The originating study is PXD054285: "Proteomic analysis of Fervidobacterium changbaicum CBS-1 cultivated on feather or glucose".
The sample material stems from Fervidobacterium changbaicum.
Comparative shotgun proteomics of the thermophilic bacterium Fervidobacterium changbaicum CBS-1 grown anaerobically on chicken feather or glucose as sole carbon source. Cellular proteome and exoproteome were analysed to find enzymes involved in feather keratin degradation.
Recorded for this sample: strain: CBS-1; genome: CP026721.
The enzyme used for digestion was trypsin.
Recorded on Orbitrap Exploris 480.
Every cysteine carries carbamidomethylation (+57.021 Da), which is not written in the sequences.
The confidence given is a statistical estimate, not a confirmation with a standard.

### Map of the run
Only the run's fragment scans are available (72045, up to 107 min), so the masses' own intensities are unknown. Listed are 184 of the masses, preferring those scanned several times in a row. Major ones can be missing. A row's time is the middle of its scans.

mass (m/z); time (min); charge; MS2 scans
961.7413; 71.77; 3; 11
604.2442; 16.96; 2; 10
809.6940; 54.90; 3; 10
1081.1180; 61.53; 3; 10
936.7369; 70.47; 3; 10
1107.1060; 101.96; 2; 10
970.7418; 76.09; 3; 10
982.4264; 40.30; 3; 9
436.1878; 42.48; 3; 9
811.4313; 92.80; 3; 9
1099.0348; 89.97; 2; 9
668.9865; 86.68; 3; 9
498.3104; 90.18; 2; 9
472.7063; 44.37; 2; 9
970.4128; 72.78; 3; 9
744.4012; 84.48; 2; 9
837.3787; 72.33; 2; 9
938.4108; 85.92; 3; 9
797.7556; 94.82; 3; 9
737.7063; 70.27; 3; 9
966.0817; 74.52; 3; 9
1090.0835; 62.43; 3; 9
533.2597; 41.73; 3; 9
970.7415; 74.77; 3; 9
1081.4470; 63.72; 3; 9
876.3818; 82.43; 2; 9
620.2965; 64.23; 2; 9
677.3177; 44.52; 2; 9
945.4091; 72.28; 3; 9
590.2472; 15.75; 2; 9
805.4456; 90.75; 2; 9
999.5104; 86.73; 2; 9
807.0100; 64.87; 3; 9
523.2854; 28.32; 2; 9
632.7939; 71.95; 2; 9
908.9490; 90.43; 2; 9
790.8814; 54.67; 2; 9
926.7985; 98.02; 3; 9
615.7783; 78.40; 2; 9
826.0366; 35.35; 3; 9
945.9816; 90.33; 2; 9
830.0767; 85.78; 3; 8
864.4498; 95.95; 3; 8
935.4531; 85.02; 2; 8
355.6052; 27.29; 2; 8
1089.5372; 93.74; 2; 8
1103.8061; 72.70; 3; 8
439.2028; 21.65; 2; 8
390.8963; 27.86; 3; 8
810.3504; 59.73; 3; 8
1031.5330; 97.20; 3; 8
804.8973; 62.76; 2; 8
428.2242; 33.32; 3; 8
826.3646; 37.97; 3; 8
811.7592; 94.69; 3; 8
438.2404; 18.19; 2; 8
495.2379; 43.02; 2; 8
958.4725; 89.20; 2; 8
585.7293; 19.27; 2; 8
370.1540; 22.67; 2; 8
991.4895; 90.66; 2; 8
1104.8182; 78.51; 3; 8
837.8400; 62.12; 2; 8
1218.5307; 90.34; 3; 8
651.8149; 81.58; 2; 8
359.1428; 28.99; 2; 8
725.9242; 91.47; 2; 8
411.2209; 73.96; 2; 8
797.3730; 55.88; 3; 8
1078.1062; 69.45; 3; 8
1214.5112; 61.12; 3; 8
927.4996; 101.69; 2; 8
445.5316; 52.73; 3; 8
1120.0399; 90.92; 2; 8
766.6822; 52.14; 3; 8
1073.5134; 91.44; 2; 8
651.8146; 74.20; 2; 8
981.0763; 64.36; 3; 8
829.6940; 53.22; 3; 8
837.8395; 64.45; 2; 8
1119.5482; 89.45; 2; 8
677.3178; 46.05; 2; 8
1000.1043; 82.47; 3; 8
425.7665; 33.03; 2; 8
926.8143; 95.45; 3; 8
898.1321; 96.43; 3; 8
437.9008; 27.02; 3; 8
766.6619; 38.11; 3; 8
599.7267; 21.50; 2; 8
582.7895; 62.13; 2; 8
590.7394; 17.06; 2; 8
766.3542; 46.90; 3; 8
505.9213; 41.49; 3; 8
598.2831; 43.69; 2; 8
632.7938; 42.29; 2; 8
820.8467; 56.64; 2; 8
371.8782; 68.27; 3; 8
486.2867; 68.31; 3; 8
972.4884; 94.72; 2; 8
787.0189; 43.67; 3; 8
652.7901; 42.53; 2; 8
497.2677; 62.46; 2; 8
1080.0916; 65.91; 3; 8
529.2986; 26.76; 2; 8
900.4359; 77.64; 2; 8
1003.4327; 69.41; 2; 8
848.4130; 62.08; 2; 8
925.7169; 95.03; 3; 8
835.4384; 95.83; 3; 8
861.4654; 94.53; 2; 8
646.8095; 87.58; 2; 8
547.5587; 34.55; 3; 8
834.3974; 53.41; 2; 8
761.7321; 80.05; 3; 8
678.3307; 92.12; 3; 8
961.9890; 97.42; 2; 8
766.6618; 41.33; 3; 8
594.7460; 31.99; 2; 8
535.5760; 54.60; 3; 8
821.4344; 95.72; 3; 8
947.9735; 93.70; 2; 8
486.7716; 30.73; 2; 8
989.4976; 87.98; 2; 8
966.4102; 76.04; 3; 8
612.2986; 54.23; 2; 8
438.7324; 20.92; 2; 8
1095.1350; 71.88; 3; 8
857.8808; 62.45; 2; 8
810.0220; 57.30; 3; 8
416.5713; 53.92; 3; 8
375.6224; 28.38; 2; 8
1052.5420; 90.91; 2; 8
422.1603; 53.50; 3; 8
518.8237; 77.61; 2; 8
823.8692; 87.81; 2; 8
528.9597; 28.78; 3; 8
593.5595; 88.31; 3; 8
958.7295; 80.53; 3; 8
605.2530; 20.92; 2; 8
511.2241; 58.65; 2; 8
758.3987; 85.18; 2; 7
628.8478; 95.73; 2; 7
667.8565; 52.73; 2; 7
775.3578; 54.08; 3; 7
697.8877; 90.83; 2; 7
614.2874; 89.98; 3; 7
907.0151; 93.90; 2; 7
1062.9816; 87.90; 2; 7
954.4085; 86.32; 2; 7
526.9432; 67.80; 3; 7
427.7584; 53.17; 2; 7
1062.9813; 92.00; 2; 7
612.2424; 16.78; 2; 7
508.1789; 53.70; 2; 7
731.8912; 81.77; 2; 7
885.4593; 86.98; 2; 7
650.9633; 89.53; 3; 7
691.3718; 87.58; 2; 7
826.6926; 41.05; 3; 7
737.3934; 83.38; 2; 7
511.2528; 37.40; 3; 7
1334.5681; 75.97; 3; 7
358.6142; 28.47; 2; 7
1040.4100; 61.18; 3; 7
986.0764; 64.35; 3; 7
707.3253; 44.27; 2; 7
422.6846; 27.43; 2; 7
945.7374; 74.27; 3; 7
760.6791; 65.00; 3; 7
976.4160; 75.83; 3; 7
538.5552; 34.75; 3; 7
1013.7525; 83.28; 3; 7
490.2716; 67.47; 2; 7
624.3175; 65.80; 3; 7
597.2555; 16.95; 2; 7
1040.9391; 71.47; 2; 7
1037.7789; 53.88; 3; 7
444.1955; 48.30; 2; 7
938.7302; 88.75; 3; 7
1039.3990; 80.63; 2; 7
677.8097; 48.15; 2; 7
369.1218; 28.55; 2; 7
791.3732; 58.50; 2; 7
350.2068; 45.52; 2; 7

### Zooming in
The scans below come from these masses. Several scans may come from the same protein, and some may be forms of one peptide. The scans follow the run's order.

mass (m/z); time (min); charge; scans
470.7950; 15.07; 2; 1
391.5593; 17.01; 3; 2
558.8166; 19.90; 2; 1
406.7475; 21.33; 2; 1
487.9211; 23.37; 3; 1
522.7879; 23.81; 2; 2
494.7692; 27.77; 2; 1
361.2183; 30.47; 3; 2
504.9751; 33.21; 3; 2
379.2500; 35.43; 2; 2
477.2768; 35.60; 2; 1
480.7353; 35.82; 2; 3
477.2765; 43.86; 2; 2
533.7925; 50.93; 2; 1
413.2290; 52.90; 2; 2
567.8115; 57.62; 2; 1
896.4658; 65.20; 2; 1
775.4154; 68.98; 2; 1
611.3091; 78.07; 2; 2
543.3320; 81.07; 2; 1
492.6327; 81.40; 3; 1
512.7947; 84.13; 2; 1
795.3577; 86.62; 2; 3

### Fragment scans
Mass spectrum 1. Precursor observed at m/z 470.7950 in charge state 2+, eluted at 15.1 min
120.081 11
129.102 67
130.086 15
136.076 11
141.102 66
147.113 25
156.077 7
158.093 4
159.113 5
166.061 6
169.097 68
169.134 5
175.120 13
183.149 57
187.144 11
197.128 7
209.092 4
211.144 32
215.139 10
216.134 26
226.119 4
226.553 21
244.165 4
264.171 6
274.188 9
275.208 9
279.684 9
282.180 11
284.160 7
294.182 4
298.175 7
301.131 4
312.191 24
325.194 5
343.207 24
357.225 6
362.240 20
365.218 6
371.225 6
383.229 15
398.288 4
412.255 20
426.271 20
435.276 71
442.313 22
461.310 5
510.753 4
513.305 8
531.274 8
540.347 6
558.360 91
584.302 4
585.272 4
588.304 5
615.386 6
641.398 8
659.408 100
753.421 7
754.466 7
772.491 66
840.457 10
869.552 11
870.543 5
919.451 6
Suggested sequence: APITPVSKK [0.99]
From: Branched-chain amino acid ABC transporter substrate-binding protein (CBS1_05025, A0ABX5QS27)
Fragment ions:
147.113  y1+
275.208  y2+
362.240  y3+
461.310  y4+
558.360  y5+
279.684  y5++
659.408  y6+
772.491  y7+
869.552  y8+
435.276  y8++
169.097  b2+
282.180  b3+
383.229  b4+
129.102  y1-H2O+
130.086  y1-NH3+
540.347  y5-H2O+
641.398  y6-H2O+
426.271  y8-H2O++
264.171  b3-H2O+
365.218  b4-H2O+
141.102  a2+
169.134  PV-CO internal
183.149  PI-CO internal
187.144  IT-CO internal
197.128  PV internal
211.144  PI internal
215.139  IT internal
216.134  SK internal
284.160  PVS internal
294.182  PIT-H2O internal
298.175  TPV internal
312.191  PIT internal
412.255  PVSK internal

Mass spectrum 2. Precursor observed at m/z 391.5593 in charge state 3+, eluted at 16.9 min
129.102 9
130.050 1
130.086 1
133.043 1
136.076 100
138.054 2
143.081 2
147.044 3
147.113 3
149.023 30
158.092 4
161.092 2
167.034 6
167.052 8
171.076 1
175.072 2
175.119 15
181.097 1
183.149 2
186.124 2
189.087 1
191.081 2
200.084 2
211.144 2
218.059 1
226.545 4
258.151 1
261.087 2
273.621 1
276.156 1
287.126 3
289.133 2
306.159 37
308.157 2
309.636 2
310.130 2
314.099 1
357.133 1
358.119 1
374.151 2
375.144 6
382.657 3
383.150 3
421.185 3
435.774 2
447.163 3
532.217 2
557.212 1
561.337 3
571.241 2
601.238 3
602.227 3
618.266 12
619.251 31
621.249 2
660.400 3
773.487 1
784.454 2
Suggested sequence: STNPLVTQGKK [0.90]
From: Branched-chain amino acid ABC transporter substrate-binding protein (CBS1_05025, A0ABX5QS27)
Fragment ions:
147.113  y1+
561.337  y5+
660.400  y6+
773.487  y7+
435.774  y8++
189.087  b2+
129.102  y1-H2O+
130.086  y1-NH3+
171.076  b2-H2O+
161.092  a2+

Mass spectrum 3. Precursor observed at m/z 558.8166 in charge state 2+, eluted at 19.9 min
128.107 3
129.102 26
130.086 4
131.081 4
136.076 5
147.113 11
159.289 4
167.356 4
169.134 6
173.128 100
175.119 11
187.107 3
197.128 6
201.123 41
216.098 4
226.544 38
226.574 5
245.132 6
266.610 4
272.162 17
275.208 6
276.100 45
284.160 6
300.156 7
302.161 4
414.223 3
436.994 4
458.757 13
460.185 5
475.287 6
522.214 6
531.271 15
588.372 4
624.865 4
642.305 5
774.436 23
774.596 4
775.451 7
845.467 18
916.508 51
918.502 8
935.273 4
Suggested sequence: SIAAGEIAEKK [0.99]
From: Branched-chain amino acid ABC transporter substrate-binding protein (CBS1_05025, A0ABX5QS27)
Fragment ions:
147.113  y1+
275.208  y2+
475.287  y4+
588.372  y5+
774.436  y7+
845.467  y8+
916.508  y9+
458.757  y9++
201.123  b2+
272.162  b3+
129.102  y1-H2O+
130.086  y1-NH3+
173.128  a2+
300.156  GEI internal

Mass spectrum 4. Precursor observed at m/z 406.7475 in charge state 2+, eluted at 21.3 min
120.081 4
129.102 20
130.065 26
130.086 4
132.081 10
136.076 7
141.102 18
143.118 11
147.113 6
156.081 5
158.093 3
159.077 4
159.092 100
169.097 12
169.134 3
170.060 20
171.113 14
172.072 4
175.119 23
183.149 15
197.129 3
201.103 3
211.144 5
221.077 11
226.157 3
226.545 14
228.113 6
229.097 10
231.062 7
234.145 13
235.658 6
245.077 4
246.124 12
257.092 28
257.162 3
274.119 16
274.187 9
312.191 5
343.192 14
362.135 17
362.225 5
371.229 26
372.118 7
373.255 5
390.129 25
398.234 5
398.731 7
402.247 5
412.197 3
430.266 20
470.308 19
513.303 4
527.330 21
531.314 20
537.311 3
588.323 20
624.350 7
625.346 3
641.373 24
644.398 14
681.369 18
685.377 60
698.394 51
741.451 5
Compared with scan 1, this peptide measures about 128.10 Da lighter. Recurring here: scan 1's b2+ and y1+. Shifted by that mass: scan 1's y3+ to 234.145 (y2+ here), y5+ to 430.266 (y4+ here), y6+ to 531.314 (y5+ here), y7+ to 644.398 (y6+ here), y8+ to 741.451 (y7+ here).
Suggested sequence: APITPVSK [0.95]
From: Branched-chain amino acid ABC transporter substrate-binding protein (CBS1_05025, A0ABX5QS27)
Fragment ions:
147.113  y1+
234.145  y2+
430.266  y4+
531.314  y5+
644.398  y6+
741.451  y7+
371.229  y7++
169.097  b2+
129.102  y1-H2O+
130.086  y1-NH3+
513.303  y5-H2O+
362.225  y7-H2O++
141.102  a2+
398.234  prec-NH3++

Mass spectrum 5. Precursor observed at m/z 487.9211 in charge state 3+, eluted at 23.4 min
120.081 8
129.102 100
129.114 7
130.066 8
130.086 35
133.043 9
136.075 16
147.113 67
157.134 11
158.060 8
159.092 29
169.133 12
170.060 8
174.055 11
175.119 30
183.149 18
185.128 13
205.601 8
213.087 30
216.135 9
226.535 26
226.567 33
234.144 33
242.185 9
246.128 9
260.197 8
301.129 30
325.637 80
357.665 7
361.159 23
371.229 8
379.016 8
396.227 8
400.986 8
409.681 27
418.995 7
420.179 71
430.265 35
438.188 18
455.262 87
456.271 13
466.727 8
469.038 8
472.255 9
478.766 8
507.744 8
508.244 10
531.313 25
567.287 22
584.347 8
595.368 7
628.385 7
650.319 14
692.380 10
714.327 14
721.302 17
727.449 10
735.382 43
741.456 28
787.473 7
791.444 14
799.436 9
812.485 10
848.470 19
Against scan 4, this peptide measures about 649.26 Da heavier. The peaks in common include that scan's y1+, y2+, y4+, y5+, y7+ and y7++.
Suggested sequence: HYHPDAPITPVSK [0.99]
From: Branched-chain amino acid ABC transporter substrate-binding protein (CBS1_05025, A0ABX5QS27)
Fragment ions:
147.113  y1+
234.144  y2+
430.265  y4+
531.313  y5+
741.456  y7+
371.229  y7++
812.485  y8+
301.129  b2+
438.188  b3+
325.637  b5++
721.302  b6+
361.159  b6++
409.681  b7++
129.102  y1-H2O+
130.086  y1-NH3+
216.135  y2-H2O+
420.179  b3-H2O+
507.744  b9-H2O++
213.087  PD internal
136.075  Y immonium
508.244  b9-H2O++ isotope

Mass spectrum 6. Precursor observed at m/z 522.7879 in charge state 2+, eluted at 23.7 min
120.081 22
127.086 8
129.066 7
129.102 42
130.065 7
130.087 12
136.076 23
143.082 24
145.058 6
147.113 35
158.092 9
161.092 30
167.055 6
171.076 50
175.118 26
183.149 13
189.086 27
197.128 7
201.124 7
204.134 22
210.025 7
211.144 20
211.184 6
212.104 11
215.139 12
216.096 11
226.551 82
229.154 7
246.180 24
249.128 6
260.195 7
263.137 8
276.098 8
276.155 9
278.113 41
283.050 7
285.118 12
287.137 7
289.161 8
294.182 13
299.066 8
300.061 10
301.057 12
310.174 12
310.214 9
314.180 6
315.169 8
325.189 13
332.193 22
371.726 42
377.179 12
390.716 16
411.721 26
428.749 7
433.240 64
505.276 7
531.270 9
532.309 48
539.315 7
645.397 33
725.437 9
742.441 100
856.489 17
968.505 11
Against scan 2, the neutral mass is about 128.09 Da lighter. Recurring here: that scan's b2+ and y1+. Shifted by that mass, divided by the ion's charge: that scan's y5+ to 433.240 (y4+ here), y6+ to 532.309 (y5+ here), y7+ to 645.397 (y6+ here), y8++ to 371.726 (y7++ here).
Suggested sequence: STNPLVTQGK [0.99]
From: Branched-chain amino acid ABC transporter substrate-binding protein (CBS1_05025, A0ABX5QS27)
Fragment ions:
147.113  y1+
204.134  y2+
332.193  y3+
433.240  y4+
532.309  y5+
645.397  y6+
742.441  y7+
371.726  y7++
856.489  y8+
428.749  y8++
189.086  b2+
129.102  y1-H2O+
130.087  y1-NH3+
314.180  y3-H2O+
315.169  y3-NH3+
171.076  b2-H2O+
285.118  b3-H2O+
161.092  a2+
183.149  PL-CO internal
201.124  VT internal
211.144  PL internal
212.104  NP internal
216.096  TN internal
287.137  TQG internal
310.214  PLV internal
325.189  NPL internal
539.315  PLVTQ internal

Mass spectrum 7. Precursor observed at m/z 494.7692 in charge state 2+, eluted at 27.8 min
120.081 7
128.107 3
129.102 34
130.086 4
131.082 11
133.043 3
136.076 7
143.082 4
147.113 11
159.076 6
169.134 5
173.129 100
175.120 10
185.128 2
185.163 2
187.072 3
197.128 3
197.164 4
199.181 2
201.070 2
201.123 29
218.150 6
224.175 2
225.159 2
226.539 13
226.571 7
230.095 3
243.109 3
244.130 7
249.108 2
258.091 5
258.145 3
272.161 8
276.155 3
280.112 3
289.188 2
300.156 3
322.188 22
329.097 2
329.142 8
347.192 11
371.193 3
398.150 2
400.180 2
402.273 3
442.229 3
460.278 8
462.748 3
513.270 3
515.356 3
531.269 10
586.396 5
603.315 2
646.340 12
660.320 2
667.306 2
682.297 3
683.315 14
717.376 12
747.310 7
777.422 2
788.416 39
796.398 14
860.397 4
Compared with scan 3, this peptide measures about 128.09 Da lighter. Recurring here: scan 3's b2+, b3+ and y1+. Moved by the same mass: that scan's y4+ to 347.192 (y3+ here), y5+ to 460.278 (y4+ here), y7+ to 646.340 (y6+ here), y8+ to 717.376 (y7+ here), y9+ to 788.416 (y8+ here).
Suggested sequence: SIAAGEIAEK [0.80]; or SLAAGEIAEK [0.15]
Mass alone cannot separate the I and L versions.
From: Branched-chain amino acid ABC transporter substrate-binding protein (CBS1_05025, A0ABX5QS27)
Fragment ions, assuming the first:
147.113  y1+
276.155  y2+
347.192  y3+
460.278  y4+
646.340  y6+
717.376  y7+
788.416  y8+
201.123  b2+
272.161  b3+
129.102  y1-H2O+
130.086  y1-NH3+
258.145  y2-H2O+
173.129  a2+
143.082  AA internal
159.076  GE-CO internal
185.128  IA internal
187.072  GE internal
300.156  GEI internal
371.193  AGEI internal

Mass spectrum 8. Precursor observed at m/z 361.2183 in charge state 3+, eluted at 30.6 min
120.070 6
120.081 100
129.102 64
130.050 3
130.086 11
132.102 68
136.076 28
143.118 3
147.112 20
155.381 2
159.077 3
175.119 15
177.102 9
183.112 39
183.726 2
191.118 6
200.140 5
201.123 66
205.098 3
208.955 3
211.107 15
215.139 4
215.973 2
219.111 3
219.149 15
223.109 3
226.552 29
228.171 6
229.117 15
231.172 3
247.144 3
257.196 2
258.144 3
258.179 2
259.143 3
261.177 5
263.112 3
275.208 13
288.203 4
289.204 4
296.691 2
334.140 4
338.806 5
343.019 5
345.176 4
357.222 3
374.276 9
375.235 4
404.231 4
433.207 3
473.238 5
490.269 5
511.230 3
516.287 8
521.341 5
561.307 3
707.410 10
Suggested sequence: KFVDAFVKK [0.99]
From: Branched-chain amino acid ABC transporter substrate-binding protein (CBS1_05025, A0ABX5QS27)
Fragment ions:
147.112  y1+
275.208  y2+
374.276  y3+
521.341  y4+
261.177  y4++
296.691  y5++
707.410  y6+
375.235  b3+
490.269  b4+
561.307  b5+
404.231  b7++
129.102  y1-H2O+
130.086  y1-NH3+
257.196  y2-H2O+
258.179  y2-NH3+
259.143  b2-NH3+
357.222  b3-H2O+
473.238  b4-NH3+
334.140  DAF internal
433.207  FVDA internal
120.081  F immonium

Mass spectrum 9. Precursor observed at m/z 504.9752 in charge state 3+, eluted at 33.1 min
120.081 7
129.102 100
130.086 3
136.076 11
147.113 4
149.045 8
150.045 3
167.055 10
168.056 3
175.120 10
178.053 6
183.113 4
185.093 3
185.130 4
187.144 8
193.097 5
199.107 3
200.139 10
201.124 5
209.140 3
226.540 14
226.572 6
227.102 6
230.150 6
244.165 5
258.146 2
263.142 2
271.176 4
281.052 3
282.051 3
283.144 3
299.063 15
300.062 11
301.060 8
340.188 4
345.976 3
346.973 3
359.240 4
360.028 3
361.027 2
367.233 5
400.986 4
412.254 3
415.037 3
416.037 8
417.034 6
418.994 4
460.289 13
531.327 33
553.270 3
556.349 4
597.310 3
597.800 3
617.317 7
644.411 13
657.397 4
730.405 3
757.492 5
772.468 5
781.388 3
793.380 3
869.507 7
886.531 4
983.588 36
Suggested sequence: AKTTKPELIATAIR [0.99]
From: Branched-chain amino acid ABC transporter substrate-binding protein (CBS1_05025, A0ABX5QS27)
Fragment ions:
175.120  y1+
359.240  y3+
460.289  y4+
531.327  y5+
644.411  y6+
757.492  y7+
886.531  y8+
983.588  y9+
556.349  y10++
657.397  y12++
200.139  b2+
869.507  b8+
271.176  y2-NH3+
183.113  b2-NH3+
340.188  PEL internal

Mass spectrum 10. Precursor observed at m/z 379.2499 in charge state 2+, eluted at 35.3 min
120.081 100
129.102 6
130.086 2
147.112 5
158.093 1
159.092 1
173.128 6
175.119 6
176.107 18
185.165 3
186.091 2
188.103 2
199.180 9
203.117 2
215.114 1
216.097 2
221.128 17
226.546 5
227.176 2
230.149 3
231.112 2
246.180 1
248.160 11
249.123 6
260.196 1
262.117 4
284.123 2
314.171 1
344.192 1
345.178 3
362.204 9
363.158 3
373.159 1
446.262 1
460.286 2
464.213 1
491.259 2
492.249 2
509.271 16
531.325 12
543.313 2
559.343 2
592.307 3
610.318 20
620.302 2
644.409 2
Relative to scan 9, this peptide measures about 755.42 Da lighter. Shared peaks include scan 9's y1+, y4+, y5+ and y6+.
Suggested sequence: LIATAIR [0.75]; or something unlisted [0.25]
From: Branched-chain amino acid ABC transporter substrate-binding protein (CBS1_05025, A0ABX5QS27), if the peptide is right
Fragment ions:
175.119  y1+
460.286  y4+
531.325  y5+
644.409  y6+
227.176  b2+
158.093  y1-NH3+
199.180  a2+

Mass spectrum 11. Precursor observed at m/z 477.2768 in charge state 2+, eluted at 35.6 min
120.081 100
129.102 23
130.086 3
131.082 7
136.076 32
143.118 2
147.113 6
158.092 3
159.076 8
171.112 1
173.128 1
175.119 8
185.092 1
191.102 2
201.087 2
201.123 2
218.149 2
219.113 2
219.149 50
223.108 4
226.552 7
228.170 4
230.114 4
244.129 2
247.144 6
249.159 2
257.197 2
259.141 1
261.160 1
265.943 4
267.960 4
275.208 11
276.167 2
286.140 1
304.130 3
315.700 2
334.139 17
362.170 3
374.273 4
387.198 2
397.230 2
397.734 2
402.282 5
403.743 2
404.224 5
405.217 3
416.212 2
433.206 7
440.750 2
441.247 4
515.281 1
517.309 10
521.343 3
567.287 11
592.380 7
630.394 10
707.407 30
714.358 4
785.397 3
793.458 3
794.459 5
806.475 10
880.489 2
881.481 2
Relative to scan 8, the neutral mass is about 128.09 Da lighter. The peaks in common include that scan's y1+, y2+, y3+, y4+ and y6+. Moved by the same mass: scan 8's b3+ to 247.144 (b2+ here), b4+ to 362.170 (b3+ here), b5+ to 433.206 (b4+ here).
Suggested sequence: FVDAFVKK [0.99]
From: Branched-chain amino acid ABC transporter substrate-binding protein (CBS1_05025, A0ABX5QS27)
Fragment ions:
147.113  y1+
275.208  y2+
374.273  y3+
521.343  y4+
592.380  y5+
707.407  y6+
806.475  y7+
403.743  y7++
247.144  b2+
362.170  b3+
433.206  b4+
404.224  b7++
129.102  y1-H2O+
130.086  y1-NH3+
257.197  y2-H2O+
219.149  a2+
219.113  AF internal
228.170  VK internal
286.140  VDA internal
334.139  DAF internal
120.081  F immonium

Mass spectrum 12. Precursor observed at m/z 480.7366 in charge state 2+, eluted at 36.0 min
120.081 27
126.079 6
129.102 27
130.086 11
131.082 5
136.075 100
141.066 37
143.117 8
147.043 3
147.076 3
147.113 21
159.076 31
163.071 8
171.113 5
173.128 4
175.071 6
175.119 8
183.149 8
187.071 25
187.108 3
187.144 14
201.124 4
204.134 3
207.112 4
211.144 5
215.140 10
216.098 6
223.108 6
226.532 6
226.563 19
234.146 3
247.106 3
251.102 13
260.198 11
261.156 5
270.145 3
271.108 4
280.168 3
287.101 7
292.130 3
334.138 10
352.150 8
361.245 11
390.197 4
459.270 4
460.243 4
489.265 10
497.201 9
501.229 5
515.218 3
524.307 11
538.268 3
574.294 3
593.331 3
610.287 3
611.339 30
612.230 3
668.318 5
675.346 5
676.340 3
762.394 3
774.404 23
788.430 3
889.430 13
Suggested sequence: ADYSYTIK [0.99]
From: MFS transporter (CBS1_04665, A0ABX5QRJ6)
Fragment ions:
147.113  y1+
260.198  y2+
361.245  y3+
524.307  y4+
611.339  y5+
774.404  y6+
889.430  y7+
187.071  b2+
129.102  y1-H2O+
130.086  y1-NH3+
593.331  y5-H2O+
159.076  a2+
187.144  TI-CO internal
215.140  TI internal
223.108  YS-CO internal
251.102  YS internal
334.138  SYT-H2O internal
352.150  SYT internal
136.075  Y immonium

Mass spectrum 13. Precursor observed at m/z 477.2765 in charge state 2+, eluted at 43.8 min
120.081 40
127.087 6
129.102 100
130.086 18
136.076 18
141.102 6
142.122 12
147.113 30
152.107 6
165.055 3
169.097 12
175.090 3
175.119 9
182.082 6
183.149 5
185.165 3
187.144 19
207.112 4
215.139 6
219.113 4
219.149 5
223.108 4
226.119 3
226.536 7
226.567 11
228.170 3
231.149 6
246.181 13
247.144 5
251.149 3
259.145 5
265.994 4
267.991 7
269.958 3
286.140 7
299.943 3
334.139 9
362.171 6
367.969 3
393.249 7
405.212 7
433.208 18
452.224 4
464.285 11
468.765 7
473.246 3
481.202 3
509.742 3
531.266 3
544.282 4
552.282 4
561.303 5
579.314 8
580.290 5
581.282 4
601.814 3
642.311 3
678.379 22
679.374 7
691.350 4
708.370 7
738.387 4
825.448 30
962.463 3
Relative to scan 8, the neutral mass is about 128.09 Da lighter. The peaks in common include that scan's b5+ and y1+. Moved by the same mass: scan 8's y3+ to 246.181 (y2+ here), y4+ to 393.249 (y3+ here), y6+ to 579.314 (y5+ here).
Suggested sequence: KFVDAFVK [0.99]
From: Branched-chain amino acid ABC transporter substrate-binding protein (CBS1_05025, A0ABX5QS27)
Fragment ions:
147.113  y1+
246.181  y2+
393.249  y3+
464.285  y4+
579.314  y5+
678.379  y6+
825.448  y7+
561.303  b5+
708.370  b6+
129.102  y1-H2O+
130.086  y1-NH3+
228.170  y2-H2O+
259.145  b2-NH3+
473.246  b4-NH3+
544.282  b5-NH3+
691.350  b6-NH3+
468.765  prec-NH3++
286.140  VDA internal
334.139  DAF internal
362.171  FVD internal
433.208  FVDA internal
120.081  F immonium

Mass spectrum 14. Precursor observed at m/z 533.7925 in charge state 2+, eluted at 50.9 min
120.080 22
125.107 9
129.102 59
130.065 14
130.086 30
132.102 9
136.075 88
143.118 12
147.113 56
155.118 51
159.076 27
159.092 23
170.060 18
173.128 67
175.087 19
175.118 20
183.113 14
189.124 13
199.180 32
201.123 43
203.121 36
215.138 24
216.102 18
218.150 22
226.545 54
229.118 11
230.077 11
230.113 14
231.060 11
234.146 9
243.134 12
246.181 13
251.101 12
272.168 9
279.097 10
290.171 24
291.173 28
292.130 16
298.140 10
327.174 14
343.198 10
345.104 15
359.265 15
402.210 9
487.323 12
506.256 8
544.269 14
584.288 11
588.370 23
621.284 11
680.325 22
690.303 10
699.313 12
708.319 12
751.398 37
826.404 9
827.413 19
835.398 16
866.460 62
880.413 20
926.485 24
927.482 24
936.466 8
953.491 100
Suggested sequence: LSDYTQLVK [0.99]
From: MFS transporter (CBS1_04665, A0ABX5QRJ6)
Fragment ions:
147.113  y1+
246.181  y2+
359.265  y3+
487.323  y4+
588.370  y5+
866.460  y7+
953.491  y8+
201.123  b2+
708.319  b6+
129.102  y1-H2O+
130.086  y1-NH3+
936.466  y8-NH3+
183.113  b2-H2O+
298.140  b3-H2O+
690.303  b6-H2O+
173.128  a2+
680.325  a6+
343.198  TQL internal
506.256  YTQL internal
136.075  Y immonium

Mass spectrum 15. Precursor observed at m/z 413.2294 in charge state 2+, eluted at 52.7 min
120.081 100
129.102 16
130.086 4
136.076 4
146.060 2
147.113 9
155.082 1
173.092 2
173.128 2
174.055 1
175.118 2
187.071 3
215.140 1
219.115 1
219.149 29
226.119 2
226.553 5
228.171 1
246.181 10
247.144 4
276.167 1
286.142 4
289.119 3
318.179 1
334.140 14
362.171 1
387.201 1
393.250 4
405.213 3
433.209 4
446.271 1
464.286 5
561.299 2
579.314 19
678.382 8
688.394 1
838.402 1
Compared with scan 13, this peptide measures about 128.09 Da lighter. The peaks in common include that scan's y1+, y2+, y3+, y4+, y5+ and y6+. Shifted by that mass: that scan's b5+ to 433.209 (b4+ here).
Suggested sequence: FVDAFVK [0.99]
From: Branched-chain amino acid ABC transporter substrate-binding protein (CBS1_05025, A0ABX5QS27)
Fragment ions:
147.113  y1+
246.181  y2+
393.250  y3+
464.286  y4+
579.314  y5+
678.382  y6+
247.144  b2+
362.171  b3+
433.209  b4+
129.102  y1-H2O+
130.086  y1-NH3+
228.171  y2-H2O+
561.299  y5-H2O+
219.149  a2+
405.213  a4+
187.071  DA internal
219.115  AF internal
286.142  VDA internal
318.179  AFV internal
334.140  DAF internal
120.081  F immonium

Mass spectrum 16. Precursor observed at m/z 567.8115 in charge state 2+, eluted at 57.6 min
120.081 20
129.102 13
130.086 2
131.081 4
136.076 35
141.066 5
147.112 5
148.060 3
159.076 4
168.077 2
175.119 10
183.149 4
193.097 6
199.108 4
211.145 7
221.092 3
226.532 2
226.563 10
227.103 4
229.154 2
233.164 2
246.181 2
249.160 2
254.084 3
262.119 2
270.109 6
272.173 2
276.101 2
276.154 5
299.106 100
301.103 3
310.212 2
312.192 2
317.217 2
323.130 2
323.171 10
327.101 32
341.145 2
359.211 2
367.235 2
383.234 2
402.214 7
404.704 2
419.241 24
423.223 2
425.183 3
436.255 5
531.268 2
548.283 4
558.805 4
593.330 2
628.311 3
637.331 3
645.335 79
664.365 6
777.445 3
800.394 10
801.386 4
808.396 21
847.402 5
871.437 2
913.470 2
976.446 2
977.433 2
Suggested sequence: QGTALAEFAVK [0.90]
From: Branched-chain amino acid ABC transporter substrate-binding protein (CBS1_05025, A0ABX5QS27)
Fragment ions:
147.112  y1+
246.181  y2+
317.217  y3+
593.330  y5+
664.365  y6+
777.445  y7+
129.102  y1-H2O+
130.086  y1-NH3+
229.154  y2-NH3+
168.077  b2-H2O+
270.109  b3-NH3+
341.145  b4-NH3+
800.394  b8-H2O+
801.386  b8-NH3+
871.437  b9-H2O+
558.805  prec-H2O++
120.081  F immonium

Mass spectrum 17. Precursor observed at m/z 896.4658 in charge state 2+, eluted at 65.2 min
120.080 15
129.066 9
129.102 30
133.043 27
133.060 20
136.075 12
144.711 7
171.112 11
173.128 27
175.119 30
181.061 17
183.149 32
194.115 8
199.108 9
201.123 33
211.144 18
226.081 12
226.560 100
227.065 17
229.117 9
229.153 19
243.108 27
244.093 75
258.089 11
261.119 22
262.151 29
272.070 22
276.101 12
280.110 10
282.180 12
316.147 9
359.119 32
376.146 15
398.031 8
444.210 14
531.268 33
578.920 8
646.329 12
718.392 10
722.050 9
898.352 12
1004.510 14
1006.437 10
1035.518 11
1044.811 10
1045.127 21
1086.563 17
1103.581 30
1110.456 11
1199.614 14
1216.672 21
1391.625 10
Suggested sequence: SIKNFQGATGVISIDQN [0.99]
From: Branched-chain amino acid ABC transporter substrate-binding protein (CBS1_05025, A0ABX5QS27)
Fragment ions:
133.060  y1+
261.119  y2+
376.146  y3+
201.123  b2+
718.392  b6+
1004.510  b10+
1103.581  b11+
1216.672  b12+
243.108  y2-H2O+
244.093  y2-NH3+
359.119  y3-NH3+
1086.563  b11-NH3+
173.128  a2+
316.147  SID internal
444.210  SIDQ internal
120.080  F immonium

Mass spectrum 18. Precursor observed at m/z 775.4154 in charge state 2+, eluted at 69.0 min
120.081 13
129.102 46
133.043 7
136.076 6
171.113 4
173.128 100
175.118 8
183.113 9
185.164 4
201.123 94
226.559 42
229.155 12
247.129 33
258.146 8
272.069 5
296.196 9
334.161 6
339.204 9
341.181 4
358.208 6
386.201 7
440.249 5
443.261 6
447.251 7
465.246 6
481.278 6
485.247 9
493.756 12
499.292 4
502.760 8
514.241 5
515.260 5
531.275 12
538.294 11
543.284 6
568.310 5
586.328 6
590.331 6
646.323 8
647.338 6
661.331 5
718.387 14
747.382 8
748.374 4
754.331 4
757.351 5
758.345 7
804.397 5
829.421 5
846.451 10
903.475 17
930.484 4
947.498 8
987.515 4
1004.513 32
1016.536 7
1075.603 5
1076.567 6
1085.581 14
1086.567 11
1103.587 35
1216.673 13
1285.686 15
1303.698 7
Relative to scan 17, this peptide measures about 242.10 Da lighter. The peaks in common include scan 17's b2+, b6+, b10+, b11+ and b12+.
Suggested sequence: SIKNFQGATGVISID [0.99]
From: Branched-chain amino acid ABC transporter substrate-binding protein (CBS1_05025, A0ABX5QS27)
Fragment ions:
247.129  y2+
334.161  y3+
447.251  y4+
201.123  b2+
443.261  b4+
590.331  b5+
718.387  b6+
846.451  b8+
947.498  b9+
1004.513  b10+
502.760  b10++
1103.587  b11+
1216.673  b12+
1303.698  b13+
183.113  b2-H2O+
829.421  b8-NH3+
465.246  b9-H2O++
493.756  b10-H2O++
1085.581  b11-H2O+
1086.567  b11-NH3+
543.284  b11-H2O++
1285.686  b13-H2O+
173.128  a2+
258.146  TGV internal
120.081  F immonium

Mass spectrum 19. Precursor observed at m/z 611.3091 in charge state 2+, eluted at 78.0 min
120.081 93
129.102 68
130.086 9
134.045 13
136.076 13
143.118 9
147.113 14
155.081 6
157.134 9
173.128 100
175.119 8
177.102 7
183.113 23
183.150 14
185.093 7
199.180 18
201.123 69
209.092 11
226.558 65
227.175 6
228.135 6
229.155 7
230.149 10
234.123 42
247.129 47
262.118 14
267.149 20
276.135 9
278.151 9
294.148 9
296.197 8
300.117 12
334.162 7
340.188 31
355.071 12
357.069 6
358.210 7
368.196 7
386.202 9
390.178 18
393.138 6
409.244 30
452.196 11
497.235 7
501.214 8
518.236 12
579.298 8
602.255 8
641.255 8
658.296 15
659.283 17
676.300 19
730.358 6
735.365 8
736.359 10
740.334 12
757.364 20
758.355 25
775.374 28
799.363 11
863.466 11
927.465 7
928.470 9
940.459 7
Relative to scan 18, the neutral mass is about 328.21 Da lighter. Recurring here: that scan's y2+ and y3+. Shifted by that mass: scan 18's b5+ to 262.118 (b2+ here), b6+ to 390.178 (b3+ here), b8+ to 518.236 (b5+ here), b10+ to 676.300 (b7+ here), b11+ to 775.374 (b8+ here).
Suggested sequence: NFQGATGVISID [0.99]
From: Branched-chain amino acid ABC transporter substrate-binding protein (CBS1_05025, A0ABX5QS27)
Fragment ions:
134.045  y1+
247.129  y2+
334.162  y3+
262.118  b2+
390.178  b3+
518.236  b5+
676.300  b7+
775.374  b8+
501.214  b5-NH3+
602.255  b6-NH3+
658.296  b7-H2O+
659.283  b7-NH3+
757.364  b8-H2O+
758.355  b8-NH3+
234.123  a2+
120.081  F immonium

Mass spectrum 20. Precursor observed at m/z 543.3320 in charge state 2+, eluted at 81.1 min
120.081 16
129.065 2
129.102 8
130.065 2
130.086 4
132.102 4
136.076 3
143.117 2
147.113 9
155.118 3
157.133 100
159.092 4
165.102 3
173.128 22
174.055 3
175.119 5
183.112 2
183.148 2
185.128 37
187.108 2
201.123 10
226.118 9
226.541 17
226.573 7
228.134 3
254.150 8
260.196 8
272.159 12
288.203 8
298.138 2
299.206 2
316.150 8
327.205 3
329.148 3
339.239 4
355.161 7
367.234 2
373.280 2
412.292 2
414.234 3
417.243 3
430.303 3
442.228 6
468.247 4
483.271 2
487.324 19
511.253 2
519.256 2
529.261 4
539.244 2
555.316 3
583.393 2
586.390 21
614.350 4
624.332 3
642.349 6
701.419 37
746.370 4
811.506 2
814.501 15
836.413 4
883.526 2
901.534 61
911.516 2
Suggested sequence: ALSLDVGGLIK [0.99]
From: Outer membrane protein beta-barrel domain-containing protein (CBS1_04735, A0ABX5QRK0)
Fragment ions:
147.113  y1+
260.196  y2+
373.280  y3+
430.303  y4+
487.324  y5+
586.390  y6+
701.419  y7+
814.501  y8+
901.534  y9+
185.128  b2+
272.159  b3+
129.102  y1-H2O+
130.086  y1-NH3+
412.292  y4-H2O+
883.526  y9-H2O+
254.150  b3-H2O+
367.234  b4-H2O+
157.133  a2+
173.128  LS-CO internal
183.112  LS-H2O internal
201.123  LS internal
228.134  GGL internal
298.138  SLD-H2O internal
316.150  SLD internal
327.205  VGGL internal
329.148  DVGG internal

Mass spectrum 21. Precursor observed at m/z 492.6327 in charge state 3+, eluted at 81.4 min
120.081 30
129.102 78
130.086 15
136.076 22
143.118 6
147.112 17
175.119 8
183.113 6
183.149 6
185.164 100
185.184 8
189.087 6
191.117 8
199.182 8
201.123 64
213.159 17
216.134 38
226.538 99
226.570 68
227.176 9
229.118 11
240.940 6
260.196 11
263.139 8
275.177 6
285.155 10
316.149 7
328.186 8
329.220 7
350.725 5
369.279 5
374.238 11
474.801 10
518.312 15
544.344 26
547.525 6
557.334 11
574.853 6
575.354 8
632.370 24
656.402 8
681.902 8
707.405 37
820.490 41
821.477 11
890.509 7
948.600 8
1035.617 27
Suggested sequence: LVDISKLYGLNLK [0.99]
From: Outer membrane protein beta-barrel domain-containing protein (CBS1_04735, A0ABX5QRK0)
Fragment ions:
147.112  y1+
260.196  y2+
374.238  y3+
544.344  y5+
707.405  y6+
820.490  y7+
474.801  y8++
1035.617  y9+
518.312  y9++
574.853  y10++
632.370  y11++
681.902  y12++
213.159  b2+
328.186  b3+
656.402  b6+
129.102  y1-H2O+
130.086  y1-NH3+
185.164  a2+
183.113  IS-H2O internal
201.123  IS internal
216.134  SK internal
229.118  DI internal
285.155  GLN internal
316.149  DIS internal
329.220  ISK internal
136.076  Y immonium
575.354  y10++ isotope

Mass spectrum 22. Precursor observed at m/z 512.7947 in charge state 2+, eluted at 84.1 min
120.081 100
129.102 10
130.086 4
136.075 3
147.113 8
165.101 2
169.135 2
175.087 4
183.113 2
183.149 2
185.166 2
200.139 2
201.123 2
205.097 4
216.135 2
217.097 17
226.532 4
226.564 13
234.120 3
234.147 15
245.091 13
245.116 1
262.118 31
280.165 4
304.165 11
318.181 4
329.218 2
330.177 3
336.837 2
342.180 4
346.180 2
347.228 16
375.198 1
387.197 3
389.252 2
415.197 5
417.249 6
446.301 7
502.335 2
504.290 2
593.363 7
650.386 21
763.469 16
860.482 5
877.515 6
Suggested sequence: FNLGFVLSK [0.99]
From: Outer membrane protein beta-barrel domain-containing protein (CBS1_04735, A0ABX5QRK0)
Fragment ions:
147.113  y1+
234.147  y2+
347.228  y3+
446.301  y4+
593.363  y5+
650.386  y6+
763.469  y7+
877.515  y8+
262.118  b2+
375.198  b3+
129.102  y1-H2O+
130.086  y1-NH3+
216.135  y2-H2O+
329.218  y3-H2O+
245.091  b2-NH3+
415.197  b4-NH3+
234.120  a2+
183.113  LS-H2O internal
201.123  LS internal
205.097  GF internal
304.165  GFV internal
318.181  LGF internal
417.249  LGFV internal
120.081  F immonium

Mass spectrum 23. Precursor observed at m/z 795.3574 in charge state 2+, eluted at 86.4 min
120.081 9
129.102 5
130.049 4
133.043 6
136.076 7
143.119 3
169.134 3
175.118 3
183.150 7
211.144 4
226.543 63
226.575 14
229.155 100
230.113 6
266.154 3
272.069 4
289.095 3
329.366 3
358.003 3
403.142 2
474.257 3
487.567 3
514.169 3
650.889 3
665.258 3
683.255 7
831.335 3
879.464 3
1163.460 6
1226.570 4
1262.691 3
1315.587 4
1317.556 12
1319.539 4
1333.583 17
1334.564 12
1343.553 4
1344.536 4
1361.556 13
Suggested sequence: no confident match

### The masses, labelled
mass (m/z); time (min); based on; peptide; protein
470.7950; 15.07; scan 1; APITPVSKK; Branched-chain amino acid ABC transporter substrate-binding protein (A0ABX5QS27)
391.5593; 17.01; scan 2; STNPLVTQGKK; Branched-chain amino acid ABC transporter substrate-binding protein (A0ABX5QS27)
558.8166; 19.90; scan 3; SIAAGEIAEKK; Branched-chain amino acid ABC transporter substrate-binding protein (A0ABX5QS27)
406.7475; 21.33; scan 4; APITPVSK; Branched-chain amino acid ABC transporter substrate-binding protein (A0ABX5QS27)
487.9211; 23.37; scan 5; HYHPDAPITPVSK; Branched-chain amino acid ABC transporter substrate-binding protein (A0ABX5QS27)
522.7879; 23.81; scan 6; STNPLVTQGK; Branched-chain amino acid ABC transporter substrate-binding protein (A0ABX5QS27)
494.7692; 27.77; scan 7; SIAAGEIAEK (I or L uncertain); Branched-chain amino acid ABC transporter substrate-binding protein (A0ABX5QS27)
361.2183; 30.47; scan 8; KFVDAFVKK; Branched-chain amino acid ABC transporter substrate-binding protein (A0ABX5QS27)
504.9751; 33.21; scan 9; AKTTKPELIATAIR; Branched-chain amino acid ABC transporter substrate-binding protein (A0ABX5QS27)
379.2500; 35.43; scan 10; LIATAIR (uncertain); Branched-chain amino acid ABC transporter substrate-binding protein (A0ABX5QS27), if the peptide is right
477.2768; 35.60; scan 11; FVDAFVKK; Branched-chain amino acid ABC transporter substrate-binding protein (A0ABX5QS27)
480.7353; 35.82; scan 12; ADYSYTIK; MFS transporter (A0ABX5QRJ6)
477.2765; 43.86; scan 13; KFVDAFVK; Branched-chain amino acid ABC transporter substrate-binding protein (A0ABX5QS27)
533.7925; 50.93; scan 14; LSDYTQLVK; MFS transporter (A0ABX5QRJ6)
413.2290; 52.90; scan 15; FVDAFVK; Branched-chain amino acid ABC transporter substrate-binding protein (A0ABX5QS27)
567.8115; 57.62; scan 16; QGTALAEFAVK; Branched-chain amino acid ABC transporter substrate-binding protein (A0ABX5QS27)
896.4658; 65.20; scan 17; SIKNFQGATGVISIDQN; Branched-chain amino acid ABC transporter substrate-binding protein (A0ABX5QS27)
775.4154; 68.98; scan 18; SIKNFQGATGVISID; Branched-chain amino acid ABC transporter substrate-binding protein (A0ABX5QS27)
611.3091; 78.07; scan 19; NFQGATGVISID; Branched-chain amino acid ABC transporter substrate-binding protein (A0ABX5QS27)
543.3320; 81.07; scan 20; ALSLDVGGLIK; Outer membrane protein beta-barrel domain-containing protein (A0ABX5QRK0)
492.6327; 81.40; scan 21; LVDISKLYGLNLK; Outer membrane protein beta-barrel domain-containing protein (A0ABX5QRK0)
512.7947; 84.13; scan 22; FNLGFVLSK; Outer membrane protein beta-barrel domain-containing protein (A0ABX5QRK0)
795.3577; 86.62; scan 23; unknown; -

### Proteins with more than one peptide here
- Scans 1, 2, 3, 4, 5, 6, 7, 8, 9, 11, 13, 15, 16, 17, 18 and 19: 16 peptides of Branched-chain amino acid ABC transporter substrate-binding protein (CBS1_05025, A0ABX5QS27). These scans cover residues 100-110, 119-129, 141-151, 266-287 and 313-343 of its 372 residues. Scan 10 may belong here too.
- Scans 12 and 14: 2 peptides of MFS transporter (CBS1_04665, A0ABX5QRJ6). These scans cover residues 202-218 of its 450 residues.
- Scans 20, 21 and 22: 3 peptides of Outer membrane protein beta-barrel domain-containing protein (CBS1_04735, A0ABX5QRK0). These scans cover residues 87-99, 109-119 and 175-183 of its 254 residues.